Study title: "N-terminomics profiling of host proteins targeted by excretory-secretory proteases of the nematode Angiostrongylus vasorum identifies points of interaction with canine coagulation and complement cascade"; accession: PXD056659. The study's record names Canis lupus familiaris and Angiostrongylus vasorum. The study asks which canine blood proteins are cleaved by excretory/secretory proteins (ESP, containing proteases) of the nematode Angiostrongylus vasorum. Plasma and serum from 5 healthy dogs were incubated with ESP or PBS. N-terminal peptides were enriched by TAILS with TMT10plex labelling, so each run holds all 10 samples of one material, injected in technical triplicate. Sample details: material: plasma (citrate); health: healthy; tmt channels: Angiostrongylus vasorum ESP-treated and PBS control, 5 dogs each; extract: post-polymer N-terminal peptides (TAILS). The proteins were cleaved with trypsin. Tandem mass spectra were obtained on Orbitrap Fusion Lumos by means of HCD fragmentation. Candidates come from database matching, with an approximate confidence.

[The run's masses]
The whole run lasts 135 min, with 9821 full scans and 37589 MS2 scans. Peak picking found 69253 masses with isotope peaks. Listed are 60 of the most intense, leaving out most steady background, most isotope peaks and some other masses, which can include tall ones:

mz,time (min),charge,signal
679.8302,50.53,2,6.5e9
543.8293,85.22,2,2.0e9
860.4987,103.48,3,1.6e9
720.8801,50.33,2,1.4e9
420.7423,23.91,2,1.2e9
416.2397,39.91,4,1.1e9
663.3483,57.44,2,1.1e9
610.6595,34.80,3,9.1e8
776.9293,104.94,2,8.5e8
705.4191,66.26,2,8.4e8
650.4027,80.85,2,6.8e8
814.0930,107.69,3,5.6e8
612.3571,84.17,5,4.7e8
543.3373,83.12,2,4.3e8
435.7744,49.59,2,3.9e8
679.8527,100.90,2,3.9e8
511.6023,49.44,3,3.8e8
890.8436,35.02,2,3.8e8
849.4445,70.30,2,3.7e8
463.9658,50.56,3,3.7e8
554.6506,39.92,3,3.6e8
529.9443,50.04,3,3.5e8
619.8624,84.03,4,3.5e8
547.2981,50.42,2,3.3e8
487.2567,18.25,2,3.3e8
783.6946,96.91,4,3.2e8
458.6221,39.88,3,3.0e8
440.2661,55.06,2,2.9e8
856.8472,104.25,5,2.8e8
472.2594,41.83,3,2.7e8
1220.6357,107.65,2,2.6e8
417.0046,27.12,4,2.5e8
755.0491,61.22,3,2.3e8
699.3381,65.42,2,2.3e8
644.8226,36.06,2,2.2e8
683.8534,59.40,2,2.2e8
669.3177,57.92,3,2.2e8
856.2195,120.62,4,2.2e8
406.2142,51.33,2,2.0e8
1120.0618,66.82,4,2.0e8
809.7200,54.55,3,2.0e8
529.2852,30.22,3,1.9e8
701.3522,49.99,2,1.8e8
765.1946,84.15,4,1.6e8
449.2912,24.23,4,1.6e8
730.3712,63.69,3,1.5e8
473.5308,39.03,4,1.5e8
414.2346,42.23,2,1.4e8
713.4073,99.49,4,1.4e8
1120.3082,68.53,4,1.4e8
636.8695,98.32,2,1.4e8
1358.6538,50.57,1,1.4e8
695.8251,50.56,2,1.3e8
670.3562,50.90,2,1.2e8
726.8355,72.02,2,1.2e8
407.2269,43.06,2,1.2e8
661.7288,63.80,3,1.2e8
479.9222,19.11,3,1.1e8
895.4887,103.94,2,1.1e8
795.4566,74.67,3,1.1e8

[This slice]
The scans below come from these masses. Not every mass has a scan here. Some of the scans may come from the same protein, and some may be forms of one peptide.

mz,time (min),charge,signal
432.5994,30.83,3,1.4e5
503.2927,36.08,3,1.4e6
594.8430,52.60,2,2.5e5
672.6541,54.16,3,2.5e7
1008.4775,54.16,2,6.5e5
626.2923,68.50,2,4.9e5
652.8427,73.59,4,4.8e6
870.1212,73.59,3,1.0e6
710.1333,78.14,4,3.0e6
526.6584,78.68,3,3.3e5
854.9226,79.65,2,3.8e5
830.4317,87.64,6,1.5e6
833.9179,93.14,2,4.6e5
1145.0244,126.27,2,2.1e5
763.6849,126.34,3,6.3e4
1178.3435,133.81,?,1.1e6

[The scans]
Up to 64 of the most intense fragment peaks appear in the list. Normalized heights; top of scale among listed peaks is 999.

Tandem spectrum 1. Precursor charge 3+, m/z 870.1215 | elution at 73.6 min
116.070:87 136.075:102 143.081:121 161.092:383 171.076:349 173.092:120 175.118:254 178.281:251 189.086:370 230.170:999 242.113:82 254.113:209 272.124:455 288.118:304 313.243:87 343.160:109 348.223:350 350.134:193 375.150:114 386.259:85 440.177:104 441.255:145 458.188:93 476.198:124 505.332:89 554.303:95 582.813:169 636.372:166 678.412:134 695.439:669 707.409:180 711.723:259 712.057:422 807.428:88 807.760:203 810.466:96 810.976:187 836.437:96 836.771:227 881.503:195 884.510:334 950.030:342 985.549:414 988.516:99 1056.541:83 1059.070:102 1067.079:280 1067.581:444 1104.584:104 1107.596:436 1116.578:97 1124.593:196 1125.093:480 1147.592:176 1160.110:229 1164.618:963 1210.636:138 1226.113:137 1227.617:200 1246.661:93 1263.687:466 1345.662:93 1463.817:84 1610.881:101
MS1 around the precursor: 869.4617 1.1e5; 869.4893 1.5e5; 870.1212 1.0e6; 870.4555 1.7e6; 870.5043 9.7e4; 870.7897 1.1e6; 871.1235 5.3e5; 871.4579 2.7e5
Top hit: TSTADYAMFK(tmt)VGPEADK(tmt)YR
Posterior probability: 99%
Source protein: Fibrinogen gamma chain (FGG, A0A8P0TNR1, Canis lupus)
Labelled peaks: y1 +R 175.118, y3 +K(tmt)Y 695.439, y3^2+ 348.223, y4 +D 810.466, y5 +A 881.503, y5^2+ 441.255, y7 +PE 1107.596, y7^2+ 554.303, y8 +G 1164.618, y8^2+ 582.813, y9 +V 1263.687, y10^2+ +K(tmt) 810.976, y11^2+ +F 884.510, y12^2+ +M 950.030, y13^2+ +A 985.549, y14^2+ +Y 1067.079, y15^2+ +D 1124.593, y16^2+ +A 1160.110, y17^2+ +T 1210.636, y17^3+ 807.428, y18^3+ +S 836.437, b2 +TS 189.086, b5 +TAD 476.198, b10 1345.662, y3-NH3 678.412, y8-NH3 1147.592, y9-NH3 1246.661, b2-H2O 171.076, b3-H2O 272.124, b4-H2O 343.160, b5-H2O 458.188, a2 161.092, internal TA 173.092, internal TAD 288.118, internal ADY 350.134, internal STAD 375.150, internal FK(tmt) 505.332, internal MFK(tmt) 636.372, internal AMFK(tmt) 707.409, imm(Y) 136.075, whole tag 230.170, y17^3+ 13C 807.760, y18^3+ 13C 836.771, y14^2+ 13C 1067.581, y15^2+ 13C 1125.093

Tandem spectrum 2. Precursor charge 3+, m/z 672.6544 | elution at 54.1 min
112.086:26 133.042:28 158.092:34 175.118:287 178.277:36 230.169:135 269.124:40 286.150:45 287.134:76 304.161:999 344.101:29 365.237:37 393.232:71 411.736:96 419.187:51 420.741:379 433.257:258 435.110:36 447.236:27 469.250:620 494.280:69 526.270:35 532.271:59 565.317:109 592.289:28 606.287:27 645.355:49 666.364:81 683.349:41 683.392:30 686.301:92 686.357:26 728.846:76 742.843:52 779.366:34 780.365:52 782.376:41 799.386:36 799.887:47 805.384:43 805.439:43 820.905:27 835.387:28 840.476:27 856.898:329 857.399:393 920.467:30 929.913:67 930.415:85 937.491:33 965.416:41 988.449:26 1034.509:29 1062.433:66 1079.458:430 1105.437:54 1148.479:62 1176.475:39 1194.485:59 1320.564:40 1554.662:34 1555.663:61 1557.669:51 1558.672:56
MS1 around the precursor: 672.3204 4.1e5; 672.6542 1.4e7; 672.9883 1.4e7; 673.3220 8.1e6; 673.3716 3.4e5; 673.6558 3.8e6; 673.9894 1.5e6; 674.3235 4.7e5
Top hit: (tmt)-YTATRDNC(cam)C(cam)ILDER
Posterior probability: 99%
Source protein: Fibrinogen gamma chain (FGG, A0A8P0TNR1, Canis lupus)
Labelled peaks: y1 +R 175.118, y2 +E 304.161, y3 +D 419.187, y4 +L 532.271, y5 +I 645.355, y6 +C(cam) 805.384, y7 +C(cam) 965.416, y8 +N 1079.458, y9 +D 1194.485, b1 +(tmt)-Y 393.232, b2 +T 494.280, b3 +A 565.317, b4 +T 666.364, b5^2+ +R 411.736, b6 +D 937.491, b6^2+ 469.250, b7^2+ +N 526.270, b8^2+ +C(cam) 606.287, b9^2+ +C(cam) 686.301, b10^2+ +I 742.843, b11^2+ +L 799.386, b12^2+ +D 856.898, y1-NH3 158.092, y2-H2O 286.150, y2-NH3 287.134, y8-NH3 1062.433, y9-H2O 1176.475, b5-NH3 805.439, b6-NH3 920.467, b7-NH3 1034.509, a1 365.237, internal NC(cam)C(cam) 435.110, imm(R-NH3) 112.086, imm(C(cam)) 133.042, whole tag 230.169, b11^2+ 13C 799.887, b12^2+ 13C 857.399

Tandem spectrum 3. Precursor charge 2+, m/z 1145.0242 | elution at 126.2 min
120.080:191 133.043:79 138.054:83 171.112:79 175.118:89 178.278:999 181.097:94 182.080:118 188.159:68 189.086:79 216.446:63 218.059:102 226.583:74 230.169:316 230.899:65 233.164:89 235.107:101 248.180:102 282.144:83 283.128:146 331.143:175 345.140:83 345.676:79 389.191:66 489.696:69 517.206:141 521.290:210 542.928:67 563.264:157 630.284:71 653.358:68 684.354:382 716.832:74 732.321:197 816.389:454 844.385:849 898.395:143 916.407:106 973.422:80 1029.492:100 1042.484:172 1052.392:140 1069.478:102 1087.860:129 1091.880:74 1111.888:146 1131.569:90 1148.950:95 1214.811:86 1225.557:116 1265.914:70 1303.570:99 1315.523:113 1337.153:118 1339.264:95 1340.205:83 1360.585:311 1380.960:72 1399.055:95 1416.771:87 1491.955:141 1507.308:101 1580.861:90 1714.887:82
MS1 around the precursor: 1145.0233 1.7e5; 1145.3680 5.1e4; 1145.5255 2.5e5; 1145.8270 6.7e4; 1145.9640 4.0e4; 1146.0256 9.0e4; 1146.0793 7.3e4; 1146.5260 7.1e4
Top hit: (tmt)-FGSYC(cam)PTTC(cam)GIADFLSTY
Posterior probability: 99%
Source protein: Fibrinogen gamma chain (FGG, A0A8P0TNR1, Canis lupus)
Labelled peaks: y1 +Y 182.080, y2 +T 283.128, b3 +(tmt)-FGS 521.290, b4 +Y 684.354, b5 +C(cam) 844.385, b7 +PT 1042.484, b9 +TC(cam) 1303.570, b10 +G 1360.585, a5 816.389, internal C(cam)GI 331.143, internal PTTC(cam)G 517.206, imm(F) 120.080, imm(C(cam)) 133.043, whole tag 230.169

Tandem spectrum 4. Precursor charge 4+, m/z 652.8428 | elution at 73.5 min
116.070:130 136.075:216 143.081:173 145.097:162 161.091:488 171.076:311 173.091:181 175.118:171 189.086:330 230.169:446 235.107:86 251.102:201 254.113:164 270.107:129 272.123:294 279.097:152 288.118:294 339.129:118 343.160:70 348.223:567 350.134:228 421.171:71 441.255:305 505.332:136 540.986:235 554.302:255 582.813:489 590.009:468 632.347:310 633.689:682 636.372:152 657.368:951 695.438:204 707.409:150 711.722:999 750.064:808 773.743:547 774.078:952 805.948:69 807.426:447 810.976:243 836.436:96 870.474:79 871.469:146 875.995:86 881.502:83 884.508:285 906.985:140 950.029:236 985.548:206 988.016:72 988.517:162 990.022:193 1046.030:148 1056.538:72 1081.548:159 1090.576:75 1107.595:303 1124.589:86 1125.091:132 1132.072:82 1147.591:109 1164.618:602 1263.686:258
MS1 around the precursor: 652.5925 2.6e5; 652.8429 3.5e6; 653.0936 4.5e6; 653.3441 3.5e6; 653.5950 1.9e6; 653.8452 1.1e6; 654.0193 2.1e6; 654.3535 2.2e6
Same neutral mass as scan 1, in a different charge state and at about the same time. Recurring here: scan 1's y9, y10^2+, y11^2+, y12^2+, y13^2+, y15^2+, y17^3+ and y18^3+.
Top hit: TSTADYAMFK(tmt)VGPEADK(tmt)YR
Posterior probability: 99%
Source protein: Fibrinogen gamma chain (FGG, A0A8P0TNR1, Canis lupus)
Labelled peaks: y1 +R 175.118, y3 +K(tmt)Y 695.438, y3^2+ 348.223, y5 +AD 881.502, y5^2+ 441.255, y7 +PE 1107.595, y7^2+ 554.302, y8 +G 1164.618, y8^2+ 582.813, y9 +V 1263.686, y9^2+ 632.347, y10^2+ +K(tmt) 810.976, y10^3+ 540.986, y11^2+ +F 884.508, y11^3+ 590.009, y12^2+ +M 950.029, y12^3+ 633.689, y13^2+ +A 985.548, y13^3+ 657.368, y14^3+ +Y 711.722, y15^2+ +D 1124.589, y15^3+ 750.064, y16^3+ +A 773.743, y17^3+ +T 807.426, y18^3+ +S 836.436, b2 +TS 189.086, y7-NH3 1090.576, y8-NH3 1147.591, y11-NH3^2+ 875.995, b2-H2O 171.076, b3-H2O 272.123, b4-H2O 343.160, a2 161.091, internal TA-CO 145.097, internal TA 173.091, internal YA 235.107, internal DY-CO 251.102, internal TAD-H2O 270.107, internal DY 279.097, internal TAD 288.118, internal ADY 350.134, internal ADYA 421.171, internal FK(tmt) 505.332, internal MFK(tmt) 636.372, internal AMFK(tmt) 707.409, imm(Y) 136.075, whole tag 230.169, y16^3+ 13C 774.078, y15^2+ 13C 1125.091

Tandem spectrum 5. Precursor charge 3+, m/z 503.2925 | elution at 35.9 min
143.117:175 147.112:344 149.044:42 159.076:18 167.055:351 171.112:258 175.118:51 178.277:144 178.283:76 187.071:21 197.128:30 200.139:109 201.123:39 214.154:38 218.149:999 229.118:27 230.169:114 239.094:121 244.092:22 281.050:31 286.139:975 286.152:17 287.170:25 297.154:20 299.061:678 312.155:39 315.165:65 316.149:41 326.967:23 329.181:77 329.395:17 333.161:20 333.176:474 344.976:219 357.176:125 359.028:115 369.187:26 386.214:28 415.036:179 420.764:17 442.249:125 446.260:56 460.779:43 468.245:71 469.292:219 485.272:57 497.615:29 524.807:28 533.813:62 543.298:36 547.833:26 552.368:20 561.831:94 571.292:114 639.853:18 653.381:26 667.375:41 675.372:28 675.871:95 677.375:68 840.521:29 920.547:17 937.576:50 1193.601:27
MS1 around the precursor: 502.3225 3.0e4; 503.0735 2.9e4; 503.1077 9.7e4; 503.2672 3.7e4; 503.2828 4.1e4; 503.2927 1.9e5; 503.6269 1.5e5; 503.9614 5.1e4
Top hit: (tmt)-PDEPPK(tmt)PNR
Posterior probability: 75%
Source protein: Fibrinogen gamma chain (FGG, A0A8P0TNR1, Canis lupus), if the peptide is right
Labelled peaks: y1 +R 175.118, y3 +PN 386.214, y5 +PK(tmt) 840.521, y5^2+ 420.764, y6 +P 937.576, y6^2+ 469.292, y7^2+ +E 533.813, b2 +(tmt)-PD 442.249, b3 +E 571.292, b6^2+ +PPK(tmt) 561.831, b8^2+ +PN 667.375, y3-NH3 369.187, y6-NH3 920.547, y6-NH3^2+ 460.779, y7-H2O^2+ 524.807, a3 543.298, precursor-NH3^3+ 497.615, whole tag 230.169

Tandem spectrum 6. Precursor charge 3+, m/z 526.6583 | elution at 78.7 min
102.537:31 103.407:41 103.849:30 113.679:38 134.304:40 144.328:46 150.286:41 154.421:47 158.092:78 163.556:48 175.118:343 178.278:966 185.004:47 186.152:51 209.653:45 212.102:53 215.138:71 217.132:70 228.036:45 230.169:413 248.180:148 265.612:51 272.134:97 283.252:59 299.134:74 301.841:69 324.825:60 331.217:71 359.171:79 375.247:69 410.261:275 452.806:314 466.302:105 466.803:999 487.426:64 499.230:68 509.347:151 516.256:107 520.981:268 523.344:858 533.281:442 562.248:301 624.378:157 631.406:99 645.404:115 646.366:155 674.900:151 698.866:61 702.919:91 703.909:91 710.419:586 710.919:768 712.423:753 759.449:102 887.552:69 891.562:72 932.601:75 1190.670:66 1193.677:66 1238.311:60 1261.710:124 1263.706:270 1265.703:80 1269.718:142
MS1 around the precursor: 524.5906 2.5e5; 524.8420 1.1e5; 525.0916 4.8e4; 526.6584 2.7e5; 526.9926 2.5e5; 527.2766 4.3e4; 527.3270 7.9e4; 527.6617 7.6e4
Top hit: (tmt)-TMK(tmt)IIPFNR
Posterior probability: 99%
Source protein: Fibrinogen gamma chain (FGG, A0A8P0TNR1, Canis lupus)
Labelled peaks: y1 +R 175.118, y4 +PFN 533.281, y5 +I 646.366, y6 +I 759.449, y8^2+ +MK(tmt) 624.378, b1 +(tmt)-T 331.217, b3^2+ +MK(tmt) 410.261, b4 +I 932.601, b4^2+ 466.803, b5^2+ +I 523.344, b7^2+ +PF 645.404, y1-NH3 158.092, y2-NH3 272.134, y4-NH3 516.256, precursor-NH3^3+ 520.981, internal PFN 359.171, whole tag 230.169

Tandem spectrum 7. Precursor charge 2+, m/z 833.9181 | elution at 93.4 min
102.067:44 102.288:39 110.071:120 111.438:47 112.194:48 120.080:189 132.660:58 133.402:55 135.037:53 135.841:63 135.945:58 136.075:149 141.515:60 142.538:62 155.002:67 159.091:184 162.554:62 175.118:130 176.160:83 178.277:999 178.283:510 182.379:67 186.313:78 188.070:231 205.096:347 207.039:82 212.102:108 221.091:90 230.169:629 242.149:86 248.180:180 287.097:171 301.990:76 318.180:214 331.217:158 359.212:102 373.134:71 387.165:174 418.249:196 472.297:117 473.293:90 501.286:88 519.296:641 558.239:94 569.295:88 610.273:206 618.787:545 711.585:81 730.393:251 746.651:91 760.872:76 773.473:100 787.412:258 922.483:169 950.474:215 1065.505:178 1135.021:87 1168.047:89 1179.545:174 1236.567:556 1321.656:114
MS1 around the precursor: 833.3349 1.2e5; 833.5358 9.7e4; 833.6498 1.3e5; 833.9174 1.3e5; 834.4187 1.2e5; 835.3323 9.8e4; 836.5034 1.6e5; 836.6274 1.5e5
Top hit: (tmt)-TSTPNGYDNGIIW
Posterior probability: 99%
Source protein: Fibrinogen gamma chain (FGG, A0A8P0TNR1, Canis lupus)
Labelled peaks: y1 +W 205.096, y2 +I 318.180, b1 +(tmt)-T 331.217, b2 +S 418.249, b3 +T 519.296, b5 +PN 730.393, b6 +G 787.412, b7 +Y 950.474, b8 +D 1065.505, b9 +N 1179.545, b10 +G 1236.567, b3-H2O 501.286, a7 922.483, internal DNG 287.097, imm(Y) 136.075, imm(W) 159.091, whole tag 230.169

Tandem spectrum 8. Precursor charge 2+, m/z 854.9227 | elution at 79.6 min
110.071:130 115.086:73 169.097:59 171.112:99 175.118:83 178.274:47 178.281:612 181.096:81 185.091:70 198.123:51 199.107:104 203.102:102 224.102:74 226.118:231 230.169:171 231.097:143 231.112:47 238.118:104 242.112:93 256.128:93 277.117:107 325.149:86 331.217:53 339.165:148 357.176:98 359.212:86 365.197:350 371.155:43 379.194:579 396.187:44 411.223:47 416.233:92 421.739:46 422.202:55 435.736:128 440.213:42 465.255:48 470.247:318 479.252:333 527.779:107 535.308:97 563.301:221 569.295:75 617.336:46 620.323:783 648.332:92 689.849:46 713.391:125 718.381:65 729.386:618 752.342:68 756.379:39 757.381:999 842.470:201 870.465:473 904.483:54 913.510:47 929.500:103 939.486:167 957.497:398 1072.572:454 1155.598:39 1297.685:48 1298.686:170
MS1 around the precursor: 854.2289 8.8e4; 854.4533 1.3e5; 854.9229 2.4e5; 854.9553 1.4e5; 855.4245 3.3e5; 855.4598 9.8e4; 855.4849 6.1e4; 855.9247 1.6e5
Top hit: (tmt)-EGFGHLSPTGTTEF
Posterior probability: 99%
Source protein: Fibrinogen gamma chain (FGG, A0A8P0TNR1, Canis lupus)
Labelled peaks: y7 752.342, b1 +(tmt)-E 359.212, b2 +G 416.233, b3 +F 563.301, b4 +G 620.323, b5 +H 757.381, b6 +L 870.465, b7 +S 957.497, b7^2+ 479.252, b8^2+ +P 527.779, b9 +T 1155.598, y2-H2O 277.117, b7-H2O 939.486, b7-H2O^2+ 470.247, b9-H2O^2+ 569.295, b11-H2O^2+ 648.332, a1 331.217, a3 535.308, a5 729.386, a6 842.470, a7 929.500, internal PT-CO 171.112, internal PT-H2O 181.096, internal SP 185.091, internal PT 199.107, internal TT 203.102, internal TE 231.097, internal PTG-H2O 238.118, internal PTG 256.128, internal PTGT 357.176, imm(H) 110.071, whole tag 230.169

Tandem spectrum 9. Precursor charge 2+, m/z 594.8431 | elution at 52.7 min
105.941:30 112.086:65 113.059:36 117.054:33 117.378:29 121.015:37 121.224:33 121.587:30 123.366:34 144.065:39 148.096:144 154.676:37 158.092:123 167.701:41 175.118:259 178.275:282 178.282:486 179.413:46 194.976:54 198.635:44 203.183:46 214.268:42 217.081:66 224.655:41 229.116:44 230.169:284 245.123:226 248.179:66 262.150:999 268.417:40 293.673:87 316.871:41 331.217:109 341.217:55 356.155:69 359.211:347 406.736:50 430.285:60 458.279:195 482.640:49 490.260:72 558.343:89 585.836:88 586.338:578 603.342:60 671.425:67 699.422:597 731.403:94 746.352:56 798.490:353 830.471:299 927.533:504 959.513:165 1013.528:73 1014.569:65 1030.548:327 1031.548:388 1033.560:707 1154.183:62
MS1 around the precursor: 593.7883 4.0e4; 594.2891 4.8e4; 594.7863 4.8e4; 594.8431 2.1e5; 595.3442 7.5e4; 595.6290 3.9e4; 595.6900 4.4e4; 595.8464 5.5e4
Top hit: (tmt)-EVQIEVSR
Posterior probability: 90%
Source protein: Netrin receptor UNC5 (UNC5B, A0A8C0N8J2, Canis lupus)
Labelled peaks: y1 +R 175.118, y2 +S 262.150, y4 +EV 490.260, y5 +I 603.342, y6 +Q 731.403, y7 +V 830.471, b1 +(tmt)-E 359.211, b2 +V 458.279, b3 +Q 586.338, b4 +I 699.422, b6 +EV 927.533, b7 +S 1014.569, y1-NH3 158.092, y2-NH3 245.123, y7-H2O^2+ 406.736, a1 331.217, a2 430.285, a3 558.343, a4 671.425, precursor-H2O^2+ 585.836, internal EV 229.116, internal VQI 341.217, imm(R-NH3) 112.086, whole tag 230.169

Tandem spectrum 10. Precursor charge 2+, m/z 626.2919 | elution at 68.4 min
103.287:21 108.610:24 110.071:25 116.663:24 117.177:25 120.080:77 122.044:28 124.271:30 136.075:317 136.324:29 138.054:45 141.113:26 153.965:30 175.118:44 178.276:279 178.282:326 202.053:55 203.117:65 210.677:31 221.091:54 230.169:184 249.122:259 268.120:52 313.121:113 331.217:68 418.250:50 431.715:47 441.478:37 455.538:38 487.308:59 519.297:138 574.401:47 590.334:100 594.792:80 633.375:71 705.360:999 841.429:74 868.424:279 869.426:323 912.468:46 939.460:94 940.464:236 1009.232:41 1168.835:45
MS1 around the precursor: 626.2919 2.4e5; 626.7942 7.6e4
Top hit: (tmt)-TSTADYAM(ox)F
Posterior probability: 99%
Source protein: Fibrinogen gamma chain (FGG, A0A8P0TNR1, Canis lupus)
Labelled peaks: y2 +M(ox)F 313.121, b1 +(tmt)-T 331.217, b2 +S 418.250, b3 +T 519.297, b4 +A 590.334, b5 +D 705.360, b6 +Y 868.424, b7 +A 939.460, y2-CH4SO 249.122, imm(F) 120.080, imm(Y) 136.075, whole tag 230.169

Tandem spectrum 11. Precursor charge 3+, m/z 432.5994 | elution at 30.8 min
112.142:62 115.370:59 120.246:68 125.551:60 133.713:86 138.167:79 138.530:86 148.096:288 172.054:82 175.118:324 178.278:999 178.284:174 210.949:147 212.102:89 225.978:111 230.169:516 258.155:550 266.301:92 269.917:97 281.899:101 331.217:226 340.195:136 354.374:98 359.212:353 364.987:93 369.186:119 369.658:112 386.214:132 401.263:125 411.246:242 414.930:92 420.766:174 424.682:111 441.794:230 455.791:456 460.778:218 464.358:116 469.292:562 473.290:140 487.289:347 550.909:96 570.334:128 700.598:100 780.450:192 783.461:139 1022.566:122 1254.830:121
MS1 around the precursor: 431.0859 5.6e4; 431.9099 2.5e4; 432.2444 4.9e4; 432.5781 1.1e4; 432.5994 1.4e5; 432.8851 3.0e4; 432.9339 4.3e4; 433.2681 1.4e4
Top hit: (tmt)-EPPK(tmt)PNR
Posterior probability: 95%
Source protein: Fibrinogen gamma chain (FGG, A0A8P0TNR1, Canis lupus)
Labelled peaks: y1 +R 175.118, y3 +PN 386.214, y5^2+ +PK(tmt) 420.766, y6^2+ +P 469.292, b1 +(tmt)-E 359.212, b4^2+ +PPK(tmt) 455.791, y3-NH3 369.186, y6-NH3^2+ 460.778, a1 331.217, whole tag 230.169

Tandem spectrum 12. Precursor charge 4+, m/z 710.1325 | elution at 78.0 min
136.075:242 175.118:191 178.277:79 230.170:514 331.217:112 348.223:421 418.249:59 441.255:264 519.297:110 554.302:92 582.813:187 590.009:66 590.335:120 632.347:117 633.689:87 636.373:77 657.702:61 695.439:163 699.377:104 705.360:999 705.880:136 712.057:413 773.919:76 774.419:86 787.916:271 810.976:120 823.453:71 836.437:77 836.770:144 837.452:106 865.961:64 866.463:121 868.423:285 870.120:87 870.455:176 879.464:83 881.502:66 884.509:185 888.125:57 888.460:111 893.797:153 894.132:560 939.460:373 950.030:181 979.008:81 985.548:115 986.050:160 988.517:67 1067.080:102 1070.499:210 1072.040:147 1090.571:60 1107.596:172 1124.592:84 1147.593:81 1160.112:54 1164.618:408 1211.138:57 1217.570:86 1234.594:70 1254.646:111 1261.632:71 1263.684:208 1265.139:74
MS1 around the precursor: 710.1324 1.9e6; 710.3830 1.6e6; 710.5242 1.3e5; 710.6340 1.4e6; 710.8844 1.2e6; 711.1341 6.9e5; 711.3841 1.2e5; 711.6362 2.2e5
Relative to scan 1, the neutral mass is about 229.16 Da heavier. The peaks in common include scan 1's y10^2+, y11^2+, y12^2+, y13^2+, y14^2+, y15^2+, y16^2+ and y18^3+. Moved by the same mass: scan 1's b2 to 418.249, b5 to 705.360.
Top hit: (tmt)-TSTADYAMFK(tmt)VGPEADK(tmt)YR
Posterior probability: 99%
Source protein: Fibrinogen gamma chain (FGG, A0A8P0TNR1, Canis lupus)
Labelled peaks: y1 +R 175.118, y3 +K(tmt)Y 695.439, y3^2+ 348.223, y5 +AD 881.502, y5^2+ 441.255, y7 +PE 1107.596, y7^2+ 554.302, y8 +G 1164.618, y8^2+ 582.813, y9 +V 1263.684, y9^2+ 632.347, y10^2+ +K(tmt) 810.976, y11^2+ +F 884.509, y11^3+ 590.009, y12^2+ +M 950.030, y12^3+ 633.689, y13^2+ +A 985.548, y14^2+ +Y 1067.080, y15^2+ +D 1124.592, y16^2+ +A 1160.112, y18^3+ +ST 836.437, b1 +(tmt)-T 331.217, b2 +S 418.249, b3 +T 519.297, b4 +A 590.335, b5 +D 705.360, b6 +Y 868.423, b7 +A 939.460, b8 +M 1070.499, b9 +F 1217.570, b10^2+ +K(tmt) 787.916, b11^2+ +V 837.452, b12^2+ +G 865.961, b14^2+ +PE 979.008, b16^2+ +AD 1072.040, y7-NH3 1090.571, y8-NH3 1147.593, precursor-NH3^4+ 705.880, internal MFK(tmt) 636.373, imm(Y) 136.075, whole tag 230.170, y18^3+ 13C 836.770, b12^2+ 13C 866.463, y13^2+ 13C 986.050

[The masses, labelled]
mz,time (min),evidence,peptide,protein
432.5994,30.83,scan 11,(tmt)-EPPK(tmt)PNR,FGG
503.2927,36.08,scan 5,(tmt)-PDEPPK(tmt)PNR (uncertain),"FGG, if the peptide is right"
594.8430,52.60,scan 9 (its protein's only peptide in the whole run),(tmt)-EVQIEVSR,UNC5B (rests on one peptide)
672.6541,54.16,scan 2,(tmt)-YTATRDNC(cam)C(cam)ILDER,FGG
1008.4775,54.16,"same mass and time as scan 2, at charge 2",(tmt)-YTATRDNC(cam)C(cam)ILDER,FGG
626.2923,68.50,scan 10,(tmt)-TSTADYAM(ox)F,FGG
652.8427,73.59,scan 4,TSTADYAMFK(tmt)VGPEADK(tmt)YR,FGG
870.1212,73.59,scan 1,TSTADYAMFK(tmt)VGPEADK(tmt)YR,FGG
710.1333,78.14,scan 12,(tmt)-TSTADYAMFK(tmt)VGPEADK(tmt)YR,FGG
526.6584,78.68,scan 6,(tmt)-TMK(tmt)IIPFNR,FGG
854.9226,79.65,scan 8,(tmt)-EGFGHLSPTGTTEF,FGG
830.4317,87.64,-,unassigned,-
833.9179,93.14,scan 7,(tmt)-TSTPNGYDNGIIW,FGG
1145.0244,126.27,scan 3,(tmt)-FGSYC(cam)PTTC(cam)GIADFLSTY,FGG
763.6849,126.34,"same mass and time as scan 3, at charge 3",(tmt)-FGSYC(cam)PTTC(cam)GIADFLSTY,FGG
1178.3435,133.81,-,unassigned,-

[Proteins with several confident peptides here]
- Scans 1, 2, 3, 4, 6, 7, 8, 10, 11 and 12: 8 peptides of Fibrinogen gamma chain (FGG, A0A8P0TNR1, Canis lupus). These scans cover residues 27-58, 98-104, 239-252, 283-301, 383-395 and 409-417 of its 445 residues. Scan 5 may belong here too.